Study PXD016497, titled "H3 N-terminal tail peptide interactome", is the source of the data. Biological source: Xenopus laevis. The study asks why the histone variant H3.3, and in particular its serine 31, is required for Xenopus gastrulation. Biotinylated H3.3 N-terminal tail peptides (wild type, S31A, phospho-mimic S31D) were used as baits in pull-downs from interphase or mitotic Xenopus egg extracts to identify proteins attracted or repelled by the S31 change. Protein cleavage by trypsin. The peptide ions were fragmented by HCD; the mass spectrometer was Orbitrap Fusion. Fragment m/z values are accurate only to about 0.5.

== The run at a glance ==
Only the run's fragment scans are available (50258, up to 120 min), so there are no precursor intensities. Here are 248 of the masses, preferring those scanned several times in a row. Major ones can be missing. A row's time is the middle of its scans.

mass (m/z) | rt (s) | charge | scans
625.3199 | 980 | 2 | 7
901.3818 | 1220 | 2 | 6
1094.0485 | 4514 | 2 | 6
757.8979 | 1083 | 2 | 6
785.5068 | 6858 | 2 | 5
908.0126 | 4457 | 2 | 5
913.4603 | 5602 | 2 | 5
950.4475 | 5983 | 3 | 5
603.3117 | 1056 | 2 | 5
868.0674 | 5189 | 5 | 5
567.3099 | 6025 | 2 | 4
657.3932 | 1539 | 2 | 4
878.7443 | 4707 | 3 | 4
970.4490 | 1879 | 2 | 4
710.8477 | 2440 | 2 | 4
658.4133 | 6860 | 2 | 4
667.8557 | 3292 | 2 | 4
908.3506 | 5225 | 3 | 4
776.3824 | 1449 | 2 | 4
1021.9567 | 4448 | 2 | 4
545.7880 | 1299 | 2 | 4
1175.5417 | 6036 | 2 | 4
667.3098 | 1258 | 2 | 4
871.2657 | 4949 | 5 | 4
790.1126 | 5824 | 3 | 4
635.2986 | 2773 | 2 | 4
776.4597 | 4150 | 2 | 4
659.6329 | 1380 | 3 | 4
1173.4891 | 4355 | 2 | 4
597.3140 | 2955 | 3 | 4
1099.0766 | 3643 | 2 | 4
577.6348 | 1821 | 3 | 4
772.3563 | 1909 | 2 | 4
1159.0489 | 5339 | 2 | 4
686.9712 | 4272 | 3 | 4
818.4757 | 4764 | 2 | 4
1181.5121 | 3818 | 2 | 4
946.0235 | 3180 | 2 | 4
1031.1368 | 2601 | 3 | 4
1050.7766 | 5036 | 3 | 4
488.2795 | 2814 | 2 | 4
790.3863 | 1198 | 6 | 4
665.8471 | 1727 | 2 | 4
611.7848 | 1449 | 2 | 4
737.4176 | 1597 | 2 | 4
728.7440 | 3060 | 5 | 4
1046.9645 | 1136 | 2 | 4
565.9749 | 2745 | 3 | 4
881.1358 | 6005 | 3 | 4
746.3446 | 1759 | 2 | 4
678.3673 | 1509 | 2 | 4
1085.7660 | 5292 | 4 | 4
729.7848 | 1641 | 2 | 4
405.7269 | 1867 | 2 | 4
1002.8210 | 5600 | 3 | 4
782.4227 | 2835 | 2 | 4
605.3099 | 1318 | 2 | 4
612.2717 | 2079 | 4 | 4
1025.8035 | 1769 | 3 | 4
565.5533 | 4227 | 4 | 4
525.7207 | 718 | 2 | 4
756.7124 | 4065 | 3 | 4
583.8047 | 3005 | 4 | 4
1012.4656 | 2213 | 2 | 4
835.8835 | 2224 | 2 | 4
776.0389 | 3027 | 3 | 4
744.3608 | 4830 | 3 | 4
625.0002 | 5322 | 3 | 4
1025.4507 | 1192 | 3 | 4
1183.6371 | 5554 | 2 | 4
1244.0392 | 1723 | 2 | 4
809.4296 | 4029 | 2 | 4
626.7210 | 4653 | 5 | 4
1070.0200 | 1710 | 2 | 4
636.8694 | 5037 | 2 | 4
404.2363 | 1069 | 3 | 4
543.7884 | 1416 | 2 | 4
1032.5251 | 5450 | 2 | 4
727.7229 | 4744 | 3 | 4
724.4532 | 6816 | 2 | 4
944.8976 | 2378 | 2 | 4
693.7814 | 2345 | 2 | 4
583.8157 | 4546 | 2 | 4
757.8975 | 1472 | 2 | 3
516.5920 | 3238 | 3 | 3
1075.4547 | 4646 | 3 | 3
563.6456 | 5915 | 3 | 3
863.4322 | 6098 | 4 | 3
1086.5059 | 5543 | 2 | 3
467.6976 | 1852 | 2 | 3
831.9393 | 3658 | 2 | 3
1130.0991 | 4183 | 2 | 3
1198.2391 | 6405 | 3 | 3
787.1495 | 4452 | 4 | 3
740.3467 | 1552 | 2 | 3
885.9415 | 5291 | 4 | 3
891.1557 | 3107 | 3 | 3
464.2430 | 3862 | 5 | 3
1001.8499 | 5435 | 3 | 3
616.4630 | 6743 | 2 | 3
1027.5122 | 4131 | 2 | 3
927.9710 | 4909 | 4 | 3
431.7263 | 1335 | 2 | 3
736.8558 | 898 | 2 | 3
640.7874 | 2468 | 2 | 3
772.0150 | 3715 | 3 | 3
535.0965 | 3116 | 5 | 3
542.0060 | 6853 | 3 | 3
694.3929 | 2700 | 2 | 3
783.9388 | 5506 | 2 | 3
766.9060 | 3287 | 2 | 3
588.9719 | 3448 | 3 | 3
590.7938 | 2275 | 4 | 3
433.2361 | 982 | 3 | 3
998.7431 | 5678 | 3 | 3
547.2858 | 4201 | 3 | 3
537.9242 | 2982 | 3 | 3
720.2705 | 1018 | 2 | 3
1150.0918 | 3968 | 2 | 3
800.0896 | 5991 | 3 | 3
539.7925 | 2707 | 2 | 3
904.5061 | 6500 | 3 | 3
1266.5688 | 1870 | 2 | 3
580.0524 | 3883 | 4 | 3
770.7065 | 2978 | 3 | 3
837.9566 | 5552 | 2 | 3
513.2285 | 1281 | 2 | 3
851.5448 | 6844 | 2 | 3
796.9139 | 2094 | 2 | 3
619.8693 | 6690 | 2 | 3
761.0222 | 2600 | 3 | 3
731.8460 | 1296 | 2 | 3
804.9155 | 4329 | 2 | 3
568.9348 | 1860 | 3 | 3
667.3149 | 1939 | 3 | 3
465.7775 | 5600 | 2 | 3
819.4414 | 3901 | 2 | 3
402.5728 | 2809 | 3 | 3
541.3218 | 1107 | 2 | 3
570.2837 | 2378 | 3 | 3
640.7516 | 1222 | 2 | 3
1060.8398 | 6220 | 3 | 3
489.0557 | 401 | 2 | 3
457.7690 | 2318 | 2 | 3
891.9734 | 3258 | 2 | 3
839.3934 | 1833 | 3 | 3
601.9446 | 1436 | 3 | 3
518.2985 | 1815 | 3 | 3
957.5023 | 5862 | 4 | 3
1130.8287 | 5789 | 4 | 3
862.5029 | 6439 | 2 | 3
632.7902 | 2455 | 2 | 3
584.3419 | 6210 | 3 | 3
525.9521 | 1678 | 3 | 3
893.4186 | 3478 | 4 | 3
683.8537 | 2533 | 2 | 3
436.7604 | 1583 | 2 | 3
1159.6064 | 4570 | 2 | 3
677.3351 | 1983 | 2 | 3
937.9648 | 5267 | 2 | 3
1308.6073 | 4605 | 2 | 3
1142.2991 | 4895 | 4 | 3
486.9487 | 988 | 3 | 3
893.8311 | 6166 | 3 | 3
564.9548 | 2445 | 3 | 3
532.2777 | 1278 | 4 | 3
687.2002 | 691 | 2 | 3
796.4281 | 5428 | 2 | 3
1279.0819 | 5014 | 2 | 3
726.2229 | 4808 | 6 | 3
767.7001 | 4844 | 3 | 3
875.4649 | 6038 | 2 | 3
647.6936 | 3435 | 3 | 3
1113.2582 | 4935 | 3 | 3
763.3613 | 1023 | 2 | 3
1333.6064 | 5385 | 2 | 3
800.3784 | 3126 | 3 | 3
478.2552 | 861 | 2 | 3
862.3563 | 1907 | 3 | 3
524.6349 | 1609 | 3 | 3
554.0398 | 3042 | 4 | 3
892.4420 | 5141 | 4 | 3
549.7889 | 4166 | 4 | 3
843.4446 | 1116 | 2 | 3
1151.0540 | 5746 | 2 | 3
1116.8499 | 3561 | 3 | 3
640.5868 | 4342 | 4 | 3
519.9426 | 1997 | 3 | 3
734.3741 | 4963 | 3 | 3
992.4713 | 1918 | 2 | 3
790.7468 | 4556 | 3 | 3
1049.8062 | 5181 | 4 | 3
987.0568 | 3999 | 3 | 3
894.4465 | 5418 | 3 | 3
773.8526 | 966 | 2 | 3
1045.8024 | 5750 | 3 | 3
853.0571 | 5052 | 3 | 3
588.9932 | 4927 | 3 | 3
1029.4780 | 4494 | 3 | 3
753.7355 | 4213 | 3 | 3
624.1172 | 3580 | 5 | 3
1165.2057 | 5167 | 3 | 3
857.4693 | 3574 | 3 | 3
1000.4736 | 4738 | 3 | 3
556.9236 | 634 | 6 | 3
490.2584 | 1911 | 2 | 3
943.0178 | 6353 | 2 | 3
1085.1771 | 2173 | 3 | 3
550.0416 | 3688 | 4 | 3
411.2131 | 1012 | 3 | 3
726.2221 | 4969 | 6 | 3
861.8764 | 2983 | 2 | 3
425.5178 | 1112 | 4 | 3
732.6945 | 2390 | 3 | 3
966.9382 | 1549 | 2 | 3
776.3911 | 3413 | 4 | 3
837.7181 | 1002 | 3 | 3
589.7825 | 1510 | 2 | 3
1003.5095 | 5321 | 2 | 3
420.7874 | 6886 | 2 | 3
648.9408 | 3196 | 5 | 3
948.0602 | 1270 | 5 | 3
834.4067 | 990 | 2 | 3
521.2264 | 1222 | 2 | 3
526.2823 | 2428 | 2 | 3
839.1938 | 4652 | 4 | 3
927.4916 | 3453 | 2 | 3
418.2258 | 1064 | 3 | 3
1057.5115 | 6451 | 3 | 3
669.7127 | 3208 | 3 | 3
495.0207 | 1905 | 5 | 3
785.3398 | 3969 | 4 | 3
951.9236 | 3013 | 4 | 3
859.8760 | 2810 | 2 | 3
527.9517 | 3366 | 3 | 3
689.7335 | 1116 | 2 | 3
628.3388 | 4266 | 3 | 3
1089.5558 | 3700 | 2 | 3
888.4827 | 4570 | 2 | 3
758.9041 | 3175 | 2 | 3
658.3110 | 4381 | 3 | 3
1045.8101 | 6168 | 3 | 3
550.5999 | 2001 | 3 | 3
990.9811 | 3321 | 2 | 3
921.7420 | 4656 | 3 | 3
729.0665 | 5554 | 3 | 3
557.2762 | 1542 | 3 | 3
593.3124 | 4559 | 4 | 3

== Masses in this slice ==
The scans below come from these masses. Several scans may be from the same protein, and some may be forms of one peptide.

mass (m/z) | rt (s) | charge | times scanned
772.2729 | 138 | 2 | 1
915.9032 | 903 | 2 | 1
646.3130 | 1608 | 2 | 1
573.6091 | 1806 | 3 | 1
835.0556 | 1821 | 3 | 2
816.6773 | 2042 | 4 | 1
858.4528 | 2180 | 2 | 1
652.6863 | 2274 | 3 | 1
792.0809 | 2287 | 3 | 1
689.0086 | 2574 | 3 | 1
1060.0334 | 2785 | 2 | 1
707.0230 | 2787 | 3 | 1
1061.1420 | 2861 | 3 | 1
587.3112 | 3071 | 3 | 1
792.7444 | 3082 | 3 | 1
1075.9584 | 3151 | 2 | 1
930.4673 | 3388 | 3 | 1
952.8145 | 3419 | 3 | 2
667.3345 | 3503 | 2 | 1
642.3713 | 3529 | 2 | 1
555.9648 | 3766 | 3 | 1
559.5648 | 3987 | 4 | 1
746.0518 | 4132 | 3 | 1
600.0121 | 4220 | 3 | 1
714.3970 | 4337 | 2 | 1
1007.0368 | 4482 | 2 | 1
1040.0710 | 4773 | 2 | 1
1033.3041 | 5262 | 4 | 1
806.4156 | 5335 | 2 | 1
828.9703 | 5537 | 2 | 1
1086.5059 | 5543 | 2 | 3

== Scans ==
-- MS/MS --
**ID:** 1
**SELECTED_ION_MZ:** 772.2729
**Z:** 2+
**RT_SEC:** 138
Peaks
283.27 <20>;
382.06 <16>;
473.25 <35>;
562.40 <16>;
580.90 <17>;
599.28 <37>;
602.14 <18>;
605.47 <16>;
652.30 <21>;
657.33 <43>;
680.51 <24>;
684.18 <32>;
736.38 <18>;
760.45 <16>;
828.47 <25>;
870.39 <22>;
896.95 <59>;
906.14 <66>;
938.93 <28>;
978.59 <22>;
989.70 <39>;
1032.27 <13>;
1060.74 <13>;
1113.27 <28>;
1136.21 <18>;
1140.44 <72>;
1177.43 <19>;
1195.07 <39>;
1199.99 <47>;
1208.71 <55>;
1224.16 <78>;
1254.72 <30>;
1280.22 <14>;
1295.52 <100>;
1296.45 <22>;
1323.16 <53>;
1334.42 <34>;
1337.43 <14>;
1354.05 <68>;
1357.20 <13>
Sequence: no reliable match

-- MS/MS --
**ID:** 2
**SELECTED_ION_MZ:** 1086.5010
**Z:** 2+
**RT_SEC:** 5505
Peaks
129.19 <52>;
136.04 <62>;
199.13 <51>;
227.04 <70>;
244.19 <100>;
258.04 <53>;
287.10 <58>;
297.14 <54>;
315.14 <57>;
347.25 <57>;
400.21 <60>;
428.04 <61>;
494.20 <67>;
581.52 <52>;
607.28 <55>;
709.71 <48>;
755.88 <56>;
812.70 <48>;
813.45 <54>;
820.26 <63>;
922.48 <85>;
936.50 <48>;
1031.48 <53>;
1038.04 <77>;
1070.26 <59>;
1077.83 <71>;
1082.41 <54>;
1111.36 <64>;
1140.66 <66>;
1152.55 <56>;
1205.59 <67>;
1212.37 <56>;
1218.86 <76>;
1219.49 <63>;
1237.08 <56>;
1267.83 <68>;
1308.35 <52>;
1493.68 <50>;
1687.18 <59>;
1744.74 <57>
Sequence: GGSLLSFQDDDDGEEIFTVK
Posterior probability: 0.90
Alternatives: none close
Marked peaks:
129.19: y1-H2O+
297.14: b4-H2O+
315.14: b4+
347.25: y3+
400.21: a5+
494.20: y4+
607.28: y5+
755.88: y13++
922.48: y8+
1077.83: precursor-H2O++
1152.55: y10+
1744.74: y15+

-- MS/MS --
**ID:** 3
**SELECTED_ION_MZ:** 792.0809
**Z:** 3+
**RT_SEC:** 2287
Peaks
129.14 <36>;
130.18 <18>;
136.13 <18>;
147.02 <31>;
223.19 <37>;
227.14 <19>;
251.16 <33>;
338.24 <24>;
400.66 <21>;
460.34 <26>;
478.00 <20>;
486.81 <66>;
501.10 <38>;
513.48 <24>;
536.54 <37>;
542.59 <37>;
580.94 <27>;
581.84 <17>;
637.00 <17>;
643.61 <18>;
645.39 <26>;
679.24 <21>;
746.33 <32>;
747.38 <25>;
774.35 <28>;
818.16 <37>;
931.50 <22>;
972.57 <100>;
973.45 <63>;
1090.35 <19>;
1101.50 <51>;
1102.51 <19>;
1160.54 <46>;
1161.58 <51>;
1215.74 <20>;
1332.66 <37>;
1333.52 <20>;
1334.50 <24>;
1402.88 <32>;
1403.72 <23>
Sequence: VREAQSFISAAIEPETGKPSEK
Posterior probability: 0.99
Alternatives: none close
Marked peaks:
147.02: y1+
460.34: y4+
486.81: y9++
580.94: b11++
643.61: y12++
645.39: y6+
679.24: y13++
746.33: y7+
818.16: b7+
931.50: b8+
972.57: y9+
973.45: y9+ M+1
1101.50: y10+
1102.51: y10+ M+1
1160.54: b11+
1402.88: b13+
1403.72: b13+ M+1

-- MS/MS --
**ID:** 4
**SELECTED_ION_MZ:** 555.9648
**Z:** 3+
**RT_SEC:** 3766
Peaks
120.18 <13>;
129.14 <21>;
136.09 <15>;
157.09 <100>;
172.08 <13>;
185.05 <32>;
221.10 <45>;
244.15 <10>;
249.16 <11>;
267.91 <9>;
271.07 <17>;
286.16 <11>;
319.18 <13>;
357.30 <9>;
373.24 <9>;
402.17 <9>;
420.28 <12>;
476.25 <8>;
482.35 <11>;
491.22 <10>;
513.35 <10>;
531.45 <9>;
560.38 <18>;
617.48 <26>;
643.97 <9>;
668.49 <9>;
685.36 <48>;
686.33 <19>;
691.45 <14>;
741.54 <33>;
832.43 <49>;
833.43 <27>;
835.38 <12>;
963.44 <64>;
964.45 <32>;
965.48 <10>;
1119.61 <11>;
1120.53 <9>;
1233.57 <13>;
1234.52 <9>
Sequence: ALTFNGVMFGDRPLK
Posterior probability: 0.99
Alternatives: none close
Marked peaks:
120.18: Imm-F
129.14: y1-H2O+
157.09: a2+
185.05: b2+
286.16: b3+
357.30: y3+
482.35: y8++ or b9-H2O++
491.22: b9++
513.35: y4+
560.38: y10++
617.48: y11++
685.36: y6+
686.33: y6+ M+1
741.54: y13++
832.43: y7+
833.43: y7+ M+1
963.44: y8+
964.45: y8+ M+1
1119.61: y10+
1120.53: y10+ M+1
1233.57: y11+
1234.52: y11+ M+1

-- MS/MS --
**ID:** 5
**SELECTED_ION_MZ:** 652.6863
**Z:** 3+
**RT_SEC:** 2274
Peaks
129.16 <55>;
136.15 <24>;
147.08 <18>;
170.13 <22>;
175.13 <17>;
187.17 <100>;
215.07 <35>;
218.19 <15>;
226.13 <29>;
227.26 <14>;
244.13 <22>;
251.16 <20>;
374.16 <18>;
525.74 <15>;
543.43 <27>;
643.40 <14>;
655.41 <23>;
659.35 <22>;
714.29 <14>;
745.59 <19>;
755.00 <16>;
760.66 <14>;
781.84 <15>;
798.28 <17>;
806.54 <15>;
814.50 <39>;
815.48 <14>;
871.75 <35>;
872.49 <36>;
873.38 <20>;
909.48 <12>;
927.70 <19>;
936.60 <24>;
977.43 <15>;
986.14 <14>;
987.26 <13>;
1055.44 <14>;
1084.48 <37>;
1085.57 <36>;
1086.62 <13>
Sequence: TIFSPTPKPGSLATANEPK
Posterior probability: 0.99
Alternatives: none close
Marked peaks:
129.16: y1-H2O+
147.08: y1+
187.17: a2+ or y3++
215.07: b2+
226.13: y2-H2O+
244.13: y2+
655.41: y13++
659.35: y6+
745.59: y15-H2O++
798.28: y16++
871.75: y17++
872.49: b8+
873.38: b8+ M+1
1084.48: y11+

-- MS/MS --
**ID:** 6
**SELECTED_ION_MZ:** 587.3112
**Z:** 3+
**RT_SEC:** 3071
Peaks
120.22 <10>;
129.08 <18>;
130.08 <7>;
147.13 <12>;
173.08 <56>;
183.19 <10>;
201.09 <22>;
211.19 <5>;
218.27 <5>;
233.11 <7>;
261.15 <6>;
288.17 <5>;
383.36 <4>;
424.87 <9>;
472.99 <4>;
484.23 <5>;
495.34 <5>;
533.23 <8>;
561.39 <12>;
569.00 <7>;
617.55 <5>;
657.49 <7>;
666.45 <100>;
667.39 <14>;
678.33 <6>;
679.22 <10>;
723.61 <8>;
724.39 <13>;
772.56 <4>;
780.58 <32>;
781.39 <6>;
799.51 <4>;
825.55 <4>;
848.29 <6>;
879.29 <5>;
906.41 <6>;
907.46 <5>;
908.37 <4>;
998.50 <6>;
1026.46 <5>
Sequence: TVLDPITGDLSDTRTR
Posterior probability: 0.90
Alternatives: none close
Marked peaks:
173.08: a2+
183.19: b2-H2O+
201.09: b2+
424.87: y7++
533.23: y4+
561.39: y10++
666.45: y12++
780.58: y14++
848.29: y7+

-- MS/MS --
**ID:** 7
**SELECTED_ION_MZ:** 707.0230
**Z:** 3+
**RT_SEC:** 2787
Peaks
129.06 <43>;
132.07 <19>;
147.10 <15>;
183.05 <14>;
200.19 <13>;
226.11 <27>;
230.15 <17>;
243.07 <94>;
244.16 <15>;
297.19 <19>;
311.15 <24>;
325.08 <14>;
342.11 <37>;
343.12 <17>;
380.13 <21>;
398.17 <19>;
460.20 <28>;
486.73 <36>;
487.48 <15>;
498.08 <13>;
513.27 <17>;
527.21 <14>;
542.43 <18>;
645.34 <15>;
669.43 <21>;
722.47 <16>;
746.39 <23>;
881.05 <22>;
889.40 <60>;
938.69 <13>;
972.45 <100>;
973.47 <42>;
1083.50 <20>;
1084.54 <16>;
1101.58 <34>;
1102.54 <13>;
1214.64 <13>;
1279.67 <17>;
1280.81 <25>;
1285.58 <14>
Relative to scan 3, this peptide measures about 255.17 Da lighter. Recurring here: that scan's y1+, y4+, y6+, y7+, y9+, y9++ and y10+.
Sequence: EAQSFISAAIEPETGKPSEK
Posterior probability: 0.90
Alternatives: none close
Marked peaks:
129.06: y1-H2O+
147.10: y1+
183.05: b2-H2O+
311.15: b3-H2O+
398.17: b4-H2O+
460.20: y4+
486.73: y9++
542.43: y10-H2O++
645.34: y6+
722.47: y14++
746.39: y7+
972.45: y9+
973.47: y9+ M+1
1083.50: y10-H2O+
1084.54: y10-H2O+ M+1
1101.58: y10+
1102.54: y10+ M+1
1214.64: y11+
1285.58: y12+

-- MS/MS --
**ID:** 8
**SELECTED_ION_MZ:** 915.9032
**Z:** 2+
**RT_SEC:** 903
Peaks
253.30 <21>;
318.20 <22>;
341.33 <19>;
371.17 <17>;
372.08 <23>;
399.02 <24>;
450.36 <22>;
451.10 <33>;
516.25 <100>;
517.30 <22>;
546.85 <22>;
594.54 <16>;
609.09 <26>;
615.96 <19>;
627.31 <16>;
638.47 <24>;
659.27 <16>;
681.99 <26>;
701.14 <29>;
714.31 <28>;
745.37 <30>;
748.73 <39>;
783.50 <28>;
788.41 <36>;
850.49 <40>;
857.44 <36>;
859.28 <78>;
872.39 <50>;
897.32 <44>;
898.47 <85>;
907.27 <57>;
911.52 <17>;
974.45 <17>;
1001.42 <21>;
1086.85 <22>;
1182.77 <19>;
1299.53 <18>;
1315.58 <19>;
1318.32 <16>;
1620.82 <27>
Sequence: LPSNTNDDVDEDPTGNK
Posterior probability: 0.90
Alternatives: none close
Marked peaks:
318.20: y3+
516.25: y5+
517.30: y5+ M+1
627.31: b6+
714.31: a7+
850.49: y16-H2O++
857.44: b8+
859.28: y16++
907.27: precursor-H2O++
974.45: y9+
1315.58: b12+
1318.32: y12+
1620.82: y15+

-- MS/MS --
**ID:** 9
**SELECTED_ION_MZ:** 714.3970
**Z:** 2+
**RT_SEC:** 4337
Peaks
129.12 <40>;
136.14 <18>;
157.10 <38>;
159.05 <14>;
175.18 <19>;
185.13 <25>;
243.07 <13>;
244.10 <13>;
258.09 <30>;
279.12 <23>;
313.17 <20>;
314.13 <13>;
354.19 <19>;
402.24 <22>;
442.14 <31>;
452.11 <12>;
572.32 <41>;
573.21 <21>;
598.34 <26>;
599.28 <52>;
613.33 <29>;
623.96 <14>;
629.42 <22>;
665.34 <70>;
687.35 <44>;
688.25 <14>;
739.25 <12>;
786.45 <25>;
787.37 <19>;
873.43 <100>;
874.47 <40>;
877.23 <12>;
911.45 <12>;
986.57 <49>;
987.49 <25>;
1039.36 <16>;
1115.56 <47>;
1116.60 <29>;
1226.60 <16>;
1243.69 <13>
Sequence: ALQELSVDGLLNR
Posterior probability: 0.99
Alternatives: none close
Marked peaks:
157.10: a2+ or y1-H2O+
175.18: y1+
185.13: b2+
313.17: b3+
402.24: y3+
442.14: b4+
572.32: y5+
573.21: y5+ M+1
613.33: y11-H2O++
687.35: y6+
688.25: y6+ M+1
786.45: y7+
873.43: y8+
874.47: y8+ M+1
986.57: y9+
987.49: y9+ M+1
1115.56: y10+
1116.60: y10+ M+1
1226.60: y11-NH3+
1243.69: y11+

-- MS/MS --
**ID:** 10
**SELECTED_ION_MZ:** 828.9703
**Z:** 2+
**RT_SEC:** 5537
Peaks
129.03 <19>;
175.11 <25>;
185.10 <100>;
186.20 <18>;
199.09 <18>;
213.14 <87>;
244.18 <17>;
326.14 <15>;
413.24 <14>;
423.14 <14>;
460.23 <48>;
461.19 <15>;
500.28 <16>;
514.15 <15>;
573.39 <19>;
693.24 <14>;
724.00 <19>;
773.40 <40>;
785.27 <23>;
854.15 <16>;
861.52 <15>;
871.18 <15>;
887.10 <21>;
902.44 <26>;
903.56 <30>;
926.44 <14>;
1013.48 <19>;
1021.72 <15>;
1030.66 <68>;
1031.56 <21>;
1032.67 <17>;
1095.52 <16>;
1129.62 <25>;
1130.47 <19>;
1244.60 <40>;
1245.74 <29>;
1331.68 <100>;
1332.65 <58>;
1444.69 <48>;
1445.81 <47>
Sequence: VILSDVQESLIWVR
Posterior probability: 0.99
Alternatives: none close
Marked peaks:
175.11: y1+
185.10: a2+
213.14: b2+
326.14: b3+
413.24: b4+
460.23: y3+
461.19: y3+ M+1
500.28: a5+
573.39: y4+
773.40: y6+
902.44: y7+
1013.48: y8-NH3+
1030.66: y8+
1031.56: y8+ M+1
1129.62: y9+
1130.47: y9+ M+1
1244.60: y10+
1245.74: y10+ M+1
1331.68: y11+
1332.65: y11+ M+1
1444.69: y12+
1445.81: y12+ M+1

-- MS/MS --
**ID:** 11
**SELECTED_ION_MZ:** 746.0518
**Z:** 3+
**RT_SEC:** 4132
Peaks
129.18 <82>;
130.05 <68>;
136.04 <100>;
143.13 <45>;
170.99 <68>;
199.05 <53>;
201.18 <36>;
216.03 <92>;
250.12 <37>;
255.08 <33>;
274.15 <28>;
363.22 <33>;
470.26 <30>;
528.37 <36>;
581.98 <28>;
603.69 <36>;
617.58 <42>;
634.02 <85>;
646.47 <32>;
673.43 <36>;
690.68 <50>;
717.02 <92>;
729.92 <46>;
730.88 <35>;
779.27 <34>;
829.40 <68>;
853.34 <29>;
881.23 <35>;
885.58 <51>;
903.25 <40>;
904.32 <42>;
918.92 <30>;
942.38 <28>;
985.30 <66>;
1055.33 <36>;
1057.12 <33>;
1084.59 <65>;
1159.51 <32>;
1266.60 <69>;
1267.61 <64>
Sequence: NTGLEEVLNPNSQNLHIICK
Posterior probability: 0.90
Alternatives: none close
Marked peaks:
216.03: b2+
250.12: y2+
255.08: b3-H2O+
363.22: y3+
528.37: y9++
634.02: y11++
690.68: y12++
853.34: y15-NH3++
881.23: b16++
942.38: a9+
1055.33: y9+
1266.60: y11+
1267.61: y11+ M+1

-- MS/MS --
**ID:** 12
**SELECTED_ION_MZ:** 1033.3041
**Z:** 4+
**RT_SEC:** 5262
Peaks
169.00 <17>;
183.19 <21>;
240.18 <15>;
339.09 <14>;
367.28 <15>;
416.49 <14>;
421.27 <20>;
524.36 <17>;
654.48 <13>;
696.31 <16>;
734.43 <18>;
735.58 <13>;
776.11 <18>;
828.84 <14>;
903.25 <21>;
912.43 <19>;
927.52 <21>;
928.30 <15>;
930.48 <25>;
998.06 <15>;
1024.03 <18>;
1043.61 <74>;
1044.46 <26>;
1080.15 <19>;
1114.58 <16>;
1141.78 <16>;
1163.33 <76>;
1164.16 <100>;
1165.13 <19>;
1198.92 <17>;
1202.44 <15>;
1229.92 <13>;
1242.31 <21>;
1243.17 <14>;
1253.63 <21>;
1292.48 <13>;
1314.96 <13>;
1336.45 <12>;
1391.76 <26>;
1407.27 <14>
Sequence: QNAPIPLPVPLPLPTVSAPAAPTSEPSTTTAPKEEKPEEK
Posterior probability: 0.90
Alternatives: none close
Marked peaks:
416.49: b8++
524.36: b5+
734.43: b7+
776.11: y22+++
912.43: b9-H2O+
927.52: y27+++
930.48: b9+
1043.61: y19++
1114.58: y21++
1163.33: y22++
1198.92: y23++
1242.31: y24++

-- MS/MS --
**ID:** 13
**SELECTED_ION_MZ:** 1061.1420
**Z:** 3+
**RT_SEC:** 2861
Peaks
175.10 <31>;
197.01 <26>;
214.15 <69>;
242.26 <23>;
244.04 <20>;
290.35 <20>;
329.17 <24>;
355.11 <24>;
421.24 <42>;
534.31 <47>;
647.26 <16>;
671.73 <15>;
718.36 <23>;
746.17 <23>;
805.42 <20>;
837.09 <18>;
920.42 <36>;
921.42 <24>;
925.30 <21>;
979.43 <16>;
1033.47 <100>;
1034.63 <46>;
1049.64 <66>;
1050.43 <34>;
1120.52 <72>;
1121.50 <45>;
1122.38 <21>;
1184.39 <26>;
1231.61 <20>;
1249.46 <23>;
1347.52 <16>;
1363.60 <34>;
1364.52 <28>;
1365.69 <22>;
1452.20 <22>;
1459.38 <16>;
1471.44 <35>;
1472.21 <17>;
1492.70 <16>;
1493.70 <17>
Sequence: QLSTEQESKSEQDQAENEAEDSAILMDR
Posterior probability: 0.99
Alternatives: none close
Marked peaks:
175.10: y1+
214.15: a2+
242.26: b2+
329.17: b3+
421.24: y3+
534.31: y4+
647.26: y5+
718.36: y6+
746.17: b13++
805.42: y7+
920.42: y8+
921.42: y8+ M+1
1049.64: y9+
1120.52: y10+
1121.50: y10+ M+1
1231.61: y11-H2O+
1249.46: y11+
1363.60: y12+
1364.52: y12+ M+1
1492.70: y13+
1493.70: y13+ M+1

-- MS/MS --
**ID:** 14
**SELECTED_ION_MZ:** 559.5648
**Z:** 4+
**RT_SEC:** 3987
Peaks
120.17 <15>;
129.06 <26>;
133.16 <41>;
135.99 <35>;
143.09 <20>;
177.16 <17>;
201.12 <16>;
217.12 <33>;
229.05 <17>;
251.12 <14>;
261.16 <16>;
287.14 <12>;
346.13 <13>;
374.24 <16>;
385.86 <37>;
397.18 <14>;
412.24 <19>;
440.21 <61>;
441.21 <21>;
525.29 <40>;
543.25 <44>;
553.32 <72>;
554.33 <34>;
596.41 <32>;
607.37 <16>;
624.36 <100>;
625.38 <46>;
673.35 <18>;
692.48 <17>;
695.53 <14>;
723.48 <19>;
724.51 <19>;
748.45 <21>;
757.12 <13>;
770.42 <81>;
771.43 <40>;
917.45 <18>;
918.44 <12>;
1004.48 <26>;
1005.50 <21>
Sequence: RVLAIAVETDYSFPLADKVK
Posterior probability: 0.99
Alternatives: none close
Marked peaks:
120.17: Imm-F
129.06: a1+ or y1-H2O+
135.99: Imm-Y
229.05: y2-NH3+
374.24: y3+
385.86: y7++
412.24: a4+
440.21: b4+
441.21: b4+ M+1
543.25: y5-NH3+
553.32: b5+
554.33: b5+ M+1
596.41: a6+
607.37: b6-NH3+ or b11-H2O++
624.36: b6+
625.38: b6+ M+1
673.35: y6+
692.48: y12++
723.48: b7+
757.12: y13++
770.42: y7+
771.43: y7+ M+1
917.45: y8+
918.44: y8+ M+1
1004.48: y9+
1005.50: y9+ M+1

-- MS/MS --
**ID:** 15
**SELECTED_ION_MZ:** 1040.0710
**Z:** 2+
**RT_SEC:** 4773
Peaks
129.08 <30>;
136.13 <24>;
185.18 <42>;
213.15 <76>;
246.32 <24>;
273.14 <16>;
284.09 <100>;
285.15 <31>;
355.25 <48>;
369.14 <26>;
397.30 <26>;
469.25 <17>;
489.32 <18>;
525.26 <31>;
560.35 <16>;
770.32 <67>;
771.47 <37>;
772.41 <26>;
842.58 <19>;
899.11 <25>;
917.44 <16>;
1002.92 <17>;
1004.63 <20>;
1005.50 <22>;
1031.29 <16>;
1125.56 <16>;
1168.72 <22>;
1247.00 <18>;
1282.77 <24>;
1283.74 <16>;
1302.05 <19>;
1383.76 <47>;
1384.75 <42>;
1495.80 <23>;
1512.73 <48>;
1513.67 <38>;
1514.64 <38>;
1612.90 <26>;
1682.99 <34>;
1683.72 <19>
Relative to scan 14, the neutral mass is about 156.10 Da lighter. The peaks in common include that scan's y7+, y8+ and y9+. Moved by the same mass: scan 14's b4+ to 284.09 (b3+ here), b5+ to 397.30 (b4+ here).
Sequence: VLAIAVETDYSFPLADKVK
Posterior probability: 0.99
Alternatives: none close
Marked peaks:
129.08: y1-H2O+
136.13: Imm-Y
185.18: a2+
213.15: b2+
246.32: y2+
284.09: b3+
369.14: a4+
397.30: b4+
489.32: y4+
560.35: y5+
770.32: y7+
771.47: y7+ M+1
917.44: y8+
1004.63: y9+
1031.29: precursor-H2O++
1282.77: y11+
1283.74: y11+ M+1
1383.76: y12+
1384.75: y12+ M+1
1495.80: y13-NH3+
1512.73: y13+
1513.67: y13+ M+1
1682.99: y15+

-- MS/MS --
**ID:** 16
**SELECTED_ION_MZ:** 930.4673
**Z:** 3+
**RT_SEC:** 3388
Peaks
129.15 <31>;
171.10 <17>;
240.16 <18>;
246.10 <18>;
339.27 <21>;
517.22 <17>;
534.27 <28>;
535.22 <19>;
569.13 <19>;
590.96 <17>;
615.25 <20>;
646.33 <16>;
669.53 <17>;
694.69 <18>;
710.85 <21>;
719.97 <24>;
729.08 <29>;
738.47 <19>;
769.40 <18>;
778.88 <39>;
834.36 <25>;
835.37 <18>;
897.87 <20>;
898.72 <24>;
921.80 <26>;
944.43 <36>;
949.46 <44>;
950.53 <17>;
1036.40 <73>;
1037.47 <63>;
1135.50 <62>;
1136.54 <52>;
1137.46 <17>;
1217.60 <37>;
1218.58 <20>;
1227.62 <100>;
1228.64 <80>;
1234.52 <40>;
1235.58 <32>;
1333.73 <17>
Sequence: KSPGVSLDGSTSTPAAVVVSDSTEAAEAR
Posterior probability: 0.90
Alternatives: none close
Marked peaks:
246.10: y2+
517.22: y5+
646.33: y6+
719.97: b16-H2O++
729.08: b16++
738.47: y15++
769.40: b17-H2O++
778.88: b17++
834.36: y8+
949.46: y9+
950.53: y9+ M+1
1036.40: y10+
1135.50: y11+
1136.54: y11+ M+1
1217.60: b13+
1218.58: b13+ M+1
1234.52: y12+
1235.58: y12+ M+1
1333.73: y13+

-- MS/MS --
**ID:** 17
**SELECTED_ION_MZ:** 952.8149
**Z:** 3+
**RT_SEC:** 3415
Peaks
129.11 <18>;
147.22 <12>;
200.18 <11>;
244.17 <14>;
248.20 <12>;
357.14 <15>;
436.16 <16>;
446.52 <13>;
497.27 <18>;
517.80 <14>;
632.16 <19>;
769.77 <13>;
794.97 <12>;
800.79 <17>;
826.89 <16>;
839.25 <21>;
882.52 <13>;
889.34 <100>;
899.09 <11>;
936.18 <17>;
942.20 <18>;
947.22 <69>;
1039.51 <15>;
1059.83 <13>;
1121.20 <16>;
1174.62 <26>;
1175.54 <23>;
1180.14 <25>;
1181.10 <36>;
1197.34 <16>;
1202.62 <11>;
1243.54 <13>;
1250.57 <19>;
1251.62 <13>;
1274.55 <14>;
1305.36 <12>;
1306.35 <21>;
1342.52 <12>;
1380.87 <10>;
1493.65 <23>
Sequence: FVIHPESNNVIIIETDHNAYTEATK picked at isotope +1
Posterior probability: 0.80
Alternatives: another sequence or form [0.20]
Marked peaks:
129.11: y1-H2O+
147.22: y1+
248.20: y2+
497.27: b4+
517.80: y9++
769.77: b20+++
1180.14: y21++
1250.57: y11+ or b11+
1305.36: y23++

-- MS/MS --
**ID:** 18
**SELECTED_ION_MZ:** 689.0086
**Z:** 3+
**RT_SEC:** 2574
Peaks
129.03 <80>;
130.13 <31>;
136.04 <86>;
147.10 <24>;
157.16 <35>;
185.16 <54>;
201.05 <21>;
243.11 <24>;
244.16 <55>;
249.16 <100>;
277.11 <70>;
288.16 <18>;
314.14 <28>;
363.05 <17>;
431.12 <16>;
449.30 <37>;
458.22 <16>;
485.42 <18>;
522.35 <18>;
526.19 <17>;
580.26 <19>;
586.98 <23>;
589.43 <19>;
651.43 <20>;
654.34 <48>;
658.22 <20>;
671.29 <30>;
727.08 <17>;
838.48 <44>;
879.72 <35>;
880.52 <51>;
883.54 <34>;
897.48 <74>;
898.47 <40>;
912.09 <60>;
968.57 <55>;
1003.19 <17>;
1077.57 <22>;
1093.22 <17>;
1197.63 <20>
Sequence: IYIEGYENGEPEGELKPK
Posterior probability: 0.90
Alternatives: none close
Marked peaks:
129.03: y1-H2O+
136.04: Imm-Y
147.10: y1+
243.11: y4++
244.16: y2+
249.16: a2+
277.11: b2+
449.30: y8++
485.42: y4+
651.43: y17+++
654.34: y6-NH3+
671.29: y6+
838.48: y15++
897.48: y8+
898.47: y8+ M+1
1197.63: y11+

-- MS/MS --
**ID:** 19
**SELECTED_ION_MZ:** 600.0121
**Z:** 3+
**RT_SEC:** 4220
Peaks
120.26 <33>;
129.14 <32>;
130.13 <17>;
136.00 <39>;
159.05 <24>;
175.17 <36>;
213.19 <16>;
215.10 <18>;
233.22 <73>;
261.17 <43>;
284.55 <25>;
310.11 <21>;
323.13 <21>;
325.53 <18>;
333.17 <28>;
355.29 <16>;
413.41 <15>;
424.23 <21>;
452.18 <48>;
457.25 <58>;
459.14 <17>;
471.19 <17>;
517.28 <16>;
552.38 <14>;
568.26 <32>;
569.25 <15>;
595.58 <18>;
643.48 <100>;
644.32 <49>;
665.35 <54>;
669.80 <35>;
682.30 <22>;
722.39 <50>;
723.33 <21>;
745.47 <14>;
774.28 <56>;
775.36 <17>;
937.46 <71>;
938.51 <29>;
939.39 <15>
Sequence: LTILAPPQELGPPPAQR
Posterior probability: 0.99
Alternatives: none close
Marked peaks:
175.17: y1+
215.10: b2+
310.11: b3-H2O+
333.17: y6++
471.19: y4+
568.26: y5+
569.25: y5+ M+1
595.58: y11++
665.35: y6+
722.39: y7+
723.33: y7+ M+1

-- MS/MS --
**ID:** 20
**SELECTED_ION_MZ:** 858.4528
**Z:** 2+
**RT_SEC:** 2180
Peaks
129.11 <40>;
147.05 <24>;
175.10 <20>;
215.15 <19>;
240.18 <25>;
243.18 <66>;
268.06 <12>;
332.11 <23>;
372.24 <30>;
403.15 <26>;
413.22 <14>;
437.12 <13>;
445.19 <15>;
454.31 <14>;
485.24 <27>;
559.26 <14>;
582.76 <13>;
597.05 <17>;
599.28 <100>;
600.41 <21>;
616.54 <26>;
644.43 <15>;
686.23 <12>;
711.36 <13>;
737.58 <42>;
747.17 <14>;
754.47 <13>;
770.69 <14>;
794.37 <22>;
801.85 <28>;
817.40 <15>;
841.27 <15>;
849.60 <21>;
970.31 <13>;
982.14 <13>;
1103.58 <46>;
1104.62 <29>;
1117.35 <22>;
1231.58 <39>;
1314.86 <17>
Sequence: IELEKGNDAFPVAGQK
Posterior probability: 0.99
Alternatives: none close
Marked peaks:
129.11: y1-H2O+
147.05: y1+
215.15: a2+
243.18: b2+
332.11: y3+
403.15: y4+
485.24: b4+
559.26: b10++
599.28: y6+
600.41: y6+ M+1
616.54: y12++
737.58: y14++
801.85: y15++
817.40: y8+
849.60: precursor-H2O++
970.31: b9+
1103.58: y11+
1104.62: y11+ M+1
1117.35: b10+
1231.58: y12+

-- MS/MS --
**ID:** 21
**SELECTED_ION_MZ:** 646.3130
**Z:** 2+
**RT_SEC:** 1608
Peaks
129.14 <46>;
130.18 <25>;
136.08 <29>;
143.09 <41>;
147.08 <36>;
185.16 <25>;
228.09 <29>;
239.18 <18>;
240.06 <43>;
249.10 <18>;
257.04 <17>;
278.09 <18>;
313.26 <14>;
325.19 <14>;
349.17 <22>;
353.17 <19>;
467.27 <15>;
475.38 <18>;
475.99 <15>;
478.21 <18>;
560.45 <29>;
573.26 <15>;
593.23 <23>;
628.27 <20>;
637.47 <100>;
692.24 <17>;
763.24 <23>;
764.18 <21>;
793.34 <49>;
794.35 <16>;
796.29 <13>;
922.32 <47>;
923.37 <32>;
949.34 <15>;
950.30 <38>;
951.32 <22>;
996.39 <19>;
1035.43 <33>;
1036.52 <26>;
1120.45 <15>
Sequence: QQIETVDEAMK
Posterior probability: 0.99
Alternatives: none close
Marked peaks:
129.14: y1-H2O+
147.08: y1+
239.18: b2-H2O+
240.06: b2-NH3+
257.04: b2+
278.09: y2+
349.17: y3+
353.17: b3-NH3+
478.21: y4+
593.23: y5+
637.47: precursor-H2O++
692.24: y6+
793.34: y7+
794.35: y7+ M+1
796.29: b7-H2O+
922.32: y8+
923.37: y8+ M+1
996.39: b9-H2O+
1035.43: y9+
1036.52: y9+ M+1

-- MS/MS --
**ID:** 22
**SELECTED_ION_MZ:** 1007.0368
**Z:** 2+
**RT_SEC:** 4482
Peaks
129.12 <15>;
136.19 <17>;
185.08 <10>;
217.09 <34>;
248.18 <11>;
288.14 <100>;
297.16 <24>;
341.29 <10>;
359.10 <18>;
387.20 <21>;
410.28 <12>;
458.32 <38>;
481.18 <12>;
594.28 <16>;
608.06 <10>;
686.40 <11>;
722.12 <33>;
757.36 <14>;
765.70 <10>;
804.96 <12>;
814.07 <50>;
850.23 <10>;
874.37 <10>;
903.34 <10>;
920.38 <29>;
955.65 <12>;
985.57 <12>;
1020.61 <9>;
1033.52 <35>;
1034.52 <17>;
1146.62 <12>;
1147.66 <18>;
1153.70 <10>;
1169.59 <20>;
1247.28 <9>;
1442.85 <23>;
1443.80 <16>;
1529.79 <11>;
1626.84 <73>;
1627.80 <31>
Sequence: TDAVPSPAQILYNGQPITK
Posterior probability: 0.99
Alternatives: none close
Marked peaks:
129.12: y1-H2O+
136.19: Imm-Y
217.09: b2+
248.18: y2+
288.14: b3+
359.10: a4+
387.20: b4+
458.32: y4+
722.12: y13++
757.36: y7+
765.70: y14++
804.96: y15-H2O++
814.07: y15++
920.38: y8+
1033.52: y9+
1034.52: y9+ M+1
1146.62: y10+
1442.85: y13+
1443.80: y13+ M+1
1529.79: y14+
1626.84: y15+
1627.80: y15+ M+1

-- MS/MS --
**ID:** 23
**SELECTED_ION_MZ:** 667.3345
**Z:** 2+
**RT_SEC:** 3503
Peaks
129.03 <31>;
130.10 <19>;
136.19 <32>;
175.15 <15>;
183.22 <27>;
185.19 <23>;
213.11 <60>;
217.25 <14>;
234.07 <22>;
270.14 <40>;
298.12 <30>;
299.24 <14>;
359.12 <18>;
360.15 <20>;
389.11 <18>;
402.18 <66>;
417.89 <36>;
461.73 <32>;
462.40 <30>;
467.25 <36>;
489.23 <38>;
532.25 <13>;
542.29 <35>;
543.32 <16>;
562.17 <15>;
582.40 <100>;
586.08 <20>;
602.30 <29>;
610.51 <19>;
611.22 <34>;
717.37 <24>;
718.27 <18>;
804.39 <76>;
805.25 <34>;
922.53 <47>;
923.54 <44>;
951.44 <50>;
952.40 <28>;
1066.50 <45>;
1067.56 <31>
Sequence: LGPDFSDLSPASK
Posterior probability: 0.99
Alternatives: none close
Marked peaks:
129.03: y1-H2O+
234.07: y2+
359.12: y7++
402.18: y4+
489.23: y5+
582.40: y11++
602.30: y6+
611.22: y12++
717.37: y7+
804.39: y8+
805.25: y8+ M+1
951.44: y9+
952.40: y9+ M+1
1066.50: y10+
1067.56: y10+ M+1

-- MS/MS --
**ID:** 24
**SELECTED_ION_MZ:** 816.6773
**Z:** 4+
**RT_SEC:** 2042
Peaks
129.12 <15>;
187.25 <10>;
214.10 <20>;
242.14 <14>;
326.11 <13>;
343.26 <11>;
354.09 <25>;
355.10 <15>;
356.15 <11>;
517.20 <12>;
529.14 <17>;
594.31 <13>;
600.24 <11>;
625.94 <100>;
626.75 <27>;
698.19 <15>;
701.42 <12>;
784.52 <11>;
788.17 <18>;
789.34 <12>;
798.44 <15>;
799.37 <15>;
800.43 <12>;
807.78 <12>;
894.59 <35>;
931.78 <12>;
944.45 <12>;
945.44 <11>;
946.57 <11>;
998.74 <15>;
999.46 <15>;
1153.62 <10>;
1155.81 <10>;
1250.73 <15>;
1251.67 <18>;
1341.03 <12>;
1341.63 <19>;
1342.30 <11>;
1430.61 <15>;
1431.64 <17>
Sequence: QITLQPTTAAGERGSANTSEPPTANIKPTPSK
Posterior probability: 0.90
Alternatives: none close
Marked peaks:
129.12: y1-H2O+
214.10: a2+
242.14: b2+
326.11: b3-NH3+
343.26: b3+
529.14: y5+
625.94: y12++
784.52: y15++
894.59: y27+++
998.74: b20-H2O++
1153.62: y11+
1155.81: y23++
1250.73: y12+
1341.03: y27++

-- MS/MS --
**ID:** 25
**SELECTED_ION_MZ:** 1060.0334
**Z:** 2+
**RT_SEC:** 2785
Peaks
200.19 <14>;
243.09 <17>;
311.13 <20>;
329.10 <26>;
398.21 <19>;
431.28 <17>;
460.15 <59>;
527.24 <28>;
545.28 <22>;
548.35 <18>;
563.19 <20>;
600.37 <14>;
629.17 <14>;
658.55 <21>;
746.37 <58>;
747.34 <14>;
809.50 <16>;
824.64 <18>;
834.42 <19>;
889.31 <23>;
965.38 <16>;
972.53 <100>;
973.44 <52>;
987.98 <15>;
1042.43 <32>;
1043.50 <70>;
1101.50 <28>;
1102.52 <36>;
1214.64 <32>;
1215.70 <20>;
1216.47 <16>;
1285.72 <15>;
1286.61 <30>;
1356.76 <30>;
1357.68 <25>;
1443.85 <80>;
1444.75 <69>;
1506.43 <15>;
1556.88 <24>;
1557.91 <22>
Same neutral mass as scan 7, in a different charge state and at about the same time. Shared peaks include that scan's y4+, y7+, y9+, y10+, y11+ and y12+.
Sequence: EAQSFISAAIEPETGKPSEK
Posterior probability: 0.99
Alternatives: none close
Marked peaks:
311.13: b3-H2O+
329.10: b3+
398.21: b4-H2O+
460.15: y4+
545.28: b5-H2O+
563.19: b5+
746.37: y7+
747.34: y7+ M+1
834.42: b8+
972.53: y9+
973.44: y9+ M+1
1101.50: y10+
1214.64: y11+
1215.70: y11+ M+1
1285.72: y12+
1356.76: y13+
1357.68: y13+ M+1
1443.85: y14+
1444.75: y14+ M+1
1556.88: y15+
1557.91: y15+ M+1

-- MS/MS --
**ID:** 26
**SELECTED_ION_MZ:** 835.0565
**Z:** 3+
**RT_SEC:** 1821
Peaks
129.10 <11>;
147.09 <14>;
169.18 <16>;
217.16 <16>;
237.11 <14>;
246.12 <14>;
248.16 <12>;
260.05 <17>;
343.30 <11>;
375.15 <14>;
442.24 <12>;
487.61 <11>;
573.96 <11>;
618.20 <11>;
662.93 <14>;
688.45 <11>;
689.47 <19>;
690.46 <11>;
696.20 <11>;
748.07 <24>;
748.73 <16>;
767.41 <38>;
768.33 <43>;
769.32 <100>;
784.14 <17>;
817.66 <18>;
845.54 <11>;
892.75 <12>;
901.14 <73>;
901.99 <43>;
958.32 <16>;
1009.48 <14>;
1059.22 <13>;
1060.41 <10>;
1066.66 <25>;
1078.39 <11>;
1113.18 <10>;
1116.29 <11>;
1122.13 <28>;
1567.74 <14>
Sequence: IMQNTDPHSQEYVDNLKDEAR
Posterior probability: 0.90
Alternatives: none close
Marked peaks:
217.16: a2+
246.12: y2+
375.15: y3+
618.20: y5+
784.14: y13++
845.54: y7+
901.14: y15++
958.32: y16++

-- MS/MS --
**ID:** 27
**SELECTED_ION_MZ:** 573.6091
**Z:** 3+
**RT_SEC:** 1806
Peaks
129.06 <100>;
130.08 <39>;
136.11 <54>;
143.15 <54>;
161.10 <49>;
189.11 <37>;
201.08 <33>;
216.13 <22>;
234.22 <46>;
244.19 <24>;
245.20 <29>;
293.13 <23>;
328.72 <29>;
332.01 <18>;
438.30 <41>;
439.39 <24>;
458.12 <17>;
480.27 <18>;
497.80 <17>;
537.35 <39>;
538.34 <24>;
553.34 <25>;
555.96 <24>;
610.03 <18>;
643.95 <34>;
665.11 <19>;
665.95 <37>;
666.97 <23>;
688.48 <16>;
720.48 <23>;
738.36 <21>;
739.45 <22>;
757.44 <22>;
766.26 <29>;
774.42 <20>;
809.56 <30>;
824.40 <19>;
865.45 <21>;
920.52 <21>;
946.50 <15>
Sequence: TSEDYEEKAVVSFSK
Posterior probability: 0.99
Alternatives: none close
Marked peaks:
129.06: y1-H2O+
136.11: Imm-Y
161.10: a2+
189.11: b2+
216.13: y2-H2O+
234.22: y2+
497.80: y9++
553.34: y10-H2O++
643.95: y11++
766.26: y13++
809.56: y14++
865.45: y8+

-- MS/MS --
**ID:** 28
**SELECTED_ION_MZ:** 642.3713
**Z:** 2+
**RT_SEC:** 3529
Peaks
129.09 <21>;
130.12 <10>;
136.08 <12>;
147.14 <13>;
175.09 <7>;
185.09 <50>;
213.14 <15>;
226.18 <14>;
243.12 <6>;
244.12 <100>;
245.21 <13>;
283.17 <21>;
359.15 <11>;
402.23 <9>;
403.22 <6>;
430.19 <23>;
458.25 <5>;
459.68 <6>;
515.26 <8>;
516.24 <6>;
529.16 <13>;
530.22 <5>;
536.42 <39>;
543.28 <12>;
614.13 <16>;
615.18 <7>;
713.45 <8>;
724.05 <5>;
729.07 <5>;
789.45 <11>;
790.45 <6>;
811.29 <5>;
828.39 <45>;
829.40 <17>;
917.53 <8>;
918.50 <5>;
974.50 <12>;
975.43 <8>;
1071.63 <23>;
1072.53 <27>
Sequence: IVPGQFIAVDPK
Posterior probability: 0.99
Alternatives: none close
Marked peaks:
129.09: y1-H2O+
147.14: y1+
185.09: a2+
213.14: b2+
226.18: y2-H2O+
244.12: y2+
359.15: y3+
458.25: y4+
529.16: y5+
530.22: y5+ M+1
536.42: y10++
789.45: y7+
790.45: y7+ M+1
917.53: y8+
918.50: y8+ M+1
974.50: y9+
975.43: y9+ M+1
1071.63: y10+

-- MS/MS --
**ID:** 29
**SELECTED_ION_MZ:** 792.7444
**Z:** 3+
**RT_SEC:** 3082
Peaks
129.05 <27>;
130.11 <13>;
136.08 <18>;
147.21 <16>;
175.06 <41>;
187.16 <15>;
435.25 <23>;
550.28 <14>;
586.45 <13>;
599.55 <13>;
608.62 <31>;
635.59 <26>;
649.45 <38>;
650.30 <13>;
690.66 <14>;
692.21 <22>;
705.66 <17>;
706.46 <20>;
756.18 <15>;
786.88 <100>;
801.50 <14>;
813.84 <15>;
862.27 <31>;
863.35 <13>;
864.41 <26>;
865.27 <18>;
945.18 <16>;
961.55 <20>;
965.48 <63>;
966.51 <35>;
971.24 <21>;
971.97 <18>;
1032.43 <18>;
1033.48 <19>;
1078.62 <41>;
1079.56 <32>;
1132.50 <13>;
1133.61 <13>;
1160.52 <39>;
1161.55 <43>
Sequence: YRDPSSVGVAQHLTNTVFIDR picked at isotope +1
Posterior probability: 0.99
Alternatives: none close
Marked peaks:
136.08: Imm-Y
175.06: y1+
435.25: b3+
550.28: y4+
586.45: y16+++
599.55: y10-H2O++
608.62: y10++
649.45: y5+ or b12++
705.66: b13++
756.18: b14++
813.84: b15++
862.27: b8+
863.35: b8+ M+1
864.41: y7+
865.27: y7+ M+1
961.55: b9+
965.48: y8+
966.51: y8+ M+1
971.24: y18++
1032.43: b10+
1078.62: y9+
1079.56: y9+ M+1
1160.52: b11+

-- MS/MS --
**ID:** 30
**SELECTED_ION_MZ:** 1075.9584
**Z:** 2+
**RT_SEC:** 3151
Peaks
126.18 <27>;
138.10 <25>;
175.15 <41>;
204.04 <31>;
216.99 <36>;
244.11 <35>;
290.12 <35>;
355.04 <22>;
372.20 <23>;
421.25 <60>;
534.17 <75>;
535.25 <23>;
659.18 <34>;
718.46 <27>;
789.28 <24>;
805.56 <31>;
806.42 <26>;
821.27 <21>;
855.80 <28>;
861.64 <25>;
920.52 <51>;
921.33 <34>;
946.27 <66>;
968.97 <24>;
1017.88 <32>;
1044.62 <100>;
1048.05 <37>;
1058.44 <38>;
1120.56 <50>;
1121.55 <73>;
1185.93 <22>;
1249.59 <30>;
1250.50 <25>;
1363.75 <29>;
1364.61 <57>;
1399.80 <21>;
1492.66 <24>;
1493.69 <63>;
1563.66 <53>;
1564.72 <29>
Compared with scan 13, the neutral mass is about 1030.50 Da lighter. Recurring here: that scan's y4+, y6+, y7+, y8+, y10+, y11+, y12+ and y13+.
Sequence: SEQDQAENEAEDSAILMDR
Posterior probability: 0.99
Alternatives: none close
Marked peaks:
175.15: y1+
216.99: b2+
290.12: y2+
421.25: y3+
534.17: y4+
535.25: y4+ M+1
659.18: b6+
718.46: y6+
805.56: y7+
920.52: y8+
921.33: y8+ M+1
1120.56: y10+
1249.59: y11+
1250.50: y11+ M+1
1363.75: y12+
1492.66: y13+
1563.66: y14+
1564.72: y14+ M+1

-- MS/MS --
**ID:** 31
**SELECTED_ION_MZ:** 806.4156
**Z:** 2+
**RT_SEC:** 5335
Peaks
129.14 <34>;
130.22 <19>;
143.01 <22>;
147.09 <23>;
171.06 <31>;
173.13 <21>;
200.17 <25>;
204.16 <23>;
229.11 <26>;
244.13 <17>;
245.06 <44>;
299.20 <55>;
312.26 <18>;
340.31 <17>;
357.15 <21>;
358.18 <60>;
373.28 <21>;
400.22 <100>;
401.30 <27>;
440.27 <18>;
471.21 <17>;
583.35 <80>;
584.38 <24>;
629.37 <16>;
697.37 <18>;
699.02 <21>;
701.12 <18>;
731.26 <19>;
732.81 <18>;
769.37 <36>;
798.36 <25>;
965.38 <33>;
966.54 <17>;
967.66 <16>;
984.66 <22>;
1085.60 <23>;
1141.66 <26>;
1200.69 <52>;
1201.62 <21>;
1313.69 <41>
Sequence: [Acetyl]-ADEIGNGDTLALPVGK
Posterior probability: 0.99
Alternatives: none close
Marked peaks:
129.14: y1-H2O+
147.09: y1+
204.16: y2+
229.11: b2+
358.18: b3+
400.22: y4+
401.30: y4+ M+1
471.21: b4+
584.38: y6+
697.37: y7+
1141.66: y12+

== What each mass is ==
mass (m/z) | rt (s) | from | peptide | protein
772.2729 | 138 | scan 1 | no label | -
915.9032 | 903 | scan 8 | LPSNTNDDVDEDPTGNK | sf3b3.L
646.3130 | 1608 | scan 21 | QQIETVDEAMK | smc2
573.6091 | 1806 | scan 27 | TSEDYEEKAVVSFSK | phrf1.S
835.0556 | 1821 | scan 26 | IMQNTDPHSQEYVDNLKDEAR | eif3c
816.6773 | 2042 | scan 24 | QITLQPTTAAGERGSANTSEPPTANIKPTPSK | Nucleoprotein TPR (A0A974D021)
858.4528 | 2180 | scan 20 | IELEKGNDAFPVAGQK | rad23b.S
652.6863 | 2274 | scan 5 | TIFSPTPKPGSLATANEPK | phrf1.S
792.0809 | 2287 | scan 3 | VREAQSFISAAIEPETGKPSEK | Splicing regulatory glutamine/lysine-rich protein 1 (A0A1L8HRJ3)
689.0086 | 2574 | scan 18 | IYIEGYENGEPEGELKPK | yars1.L
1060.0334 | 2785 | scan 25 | EAQSFISAAIEPETGKPSEK | Splicing regulatory glutamine/lysine-rich protein 1 (A0A1L8HRJ3)
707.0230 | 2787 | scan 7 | EAQSFISAAIEPETGKPSEK | Splicing regulatory glutamine/lysine-rich protein 1 (A0A1L8HRJ3)
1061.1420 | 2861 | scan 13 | QLSTEQESKSEQDQAENEAEDSAILMDR | eif3c
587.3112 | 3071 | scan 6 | TVLDPITGDLSDTRTR | sf3b3.L
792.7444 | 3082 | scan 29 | YRDPSSVGVAQHLTNTVFIDR picked at isotope +1 | Splicing regulatory glutamine/lysine-rich protein 1 (A0A1L8HRJ3)
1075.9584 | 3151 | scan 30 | SEQDQAENEAEDSAILMDR | eif3c
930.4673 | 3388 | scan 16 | KSPGVSLDGSTSTPAAVVVSDSTEAAEAR | Nucleoprotein TPR (A0A974D021)
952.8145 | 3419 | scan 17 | FVIHPESNNVIIIETDHNAYTEATK picked at isotope +1 (uncertain) | sf3b3.L, if the peptide is right
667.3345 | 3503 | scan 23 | LGPDFSDLSPASK | phrf1.S
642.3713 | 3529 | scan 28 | IVPGQFIAVDPK | sf3b3.L
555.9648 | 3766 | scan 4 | ALTFNGVMFGDRPLK | Splicing regulatory glutamine/lysine-rich protein 1 (A0A1L8HRJ3)
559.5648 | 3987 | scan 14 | RVLAIAVETDYSFPLADKVK | rplp0.L
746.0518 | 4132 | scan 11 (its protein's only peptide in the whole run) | NTGLEEVLNPNSQNLHIICK | Velo1 splice variant 1 (Q7T225) (rests on one peptide)
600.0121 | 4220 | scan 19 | LTILAPPQELGPPPAQR | Nucleoprotein TPR (A0A974D021)
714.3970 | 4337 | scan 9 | ALQELSVDGLLNR | paxbp1.S
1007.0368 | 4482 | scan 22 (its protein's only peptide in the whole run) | TDAVPSPAQILYNGQPITK | rcc2 (rests on one peptide)
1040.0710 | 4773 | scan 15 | VLAIAVETDYSFPLADKVK | rplp0.L
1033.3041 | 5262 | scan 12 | QNAPIPLPVPLPLPTVSAPAAPTSEPSTTTAPKEEKPEEK | a variant or close relative of rad23b.S
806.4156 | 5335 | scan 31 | [Acetyl]-ADEIGNGDTLALPVGK | Zinc finger protein 346 (A0A974HSL4)
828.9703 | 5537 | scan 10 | VILSDVQESLIWVR | sf3b3.L
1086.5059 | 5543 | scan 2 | GGSLLSFQDDDDGEEIFTVK | paxbp1.S

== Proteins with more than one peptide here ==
- Scans 2 and 9: 2 peptides of GCF C-terminal domain-containing protein (paxbp1.S, A0A974HVA7). These scans cover residues 70-89 and 760-772 of its 883 residues.
- Scans 3, 4, 7, 25 and 29: 4 peptides of Splicing regulatory glutamine/lysine-rich protein 1 (LOC108707282, A0A1L8HRJ3). These scans cover residues 57-77, 255-269 and 299-320 of its 563 residues.
- Scans 5, 23 and 27: 3 peptides of PHD and RING finger domain-containing protein 1 isoform X1 (phrf1.S, A0A8J0V9T6). These scans cover residues 895-907, 1422-1436 and 1656-1674 of its 1791 residues.
- Scans 6, 8, 10 and 28: 4 peptides of Splicing factor 3B subunit 3 (sf3b3.L, A0A1L8GLL3). These scans cover residues 115-126, 677-692, 1000-1013 and 1058-1074 of its 1217 residues. Scan 17 may belong here too.
- Scans 12 and 20: 2 peptides of UV excision repair protein RAD23 (rad23b.S, Q7ZT10) or of its close relatives.
- Scans 13, 26 and 30: 3 peptides of Eukaryotic translation initiation factor 3 subunit C (eif3c, Q4QR58). These scans cover residues 461-481 and 525-552 of its 926 residues.
- Scans 14 and 15: 2 peptides of 60S acidic ribosomal protein P0 (rplp0.L, A0A974E0X9). These scans cover residues 247-266 of its 314 residues.
- Scans 16, 19 and 24: 3 peptides of Nucleoprotein TPR (XELAEV_18025631mg, A0A974D021). These scans cover residues 639-667, 1638-1669 and 2052-2068 of its 2321 residues.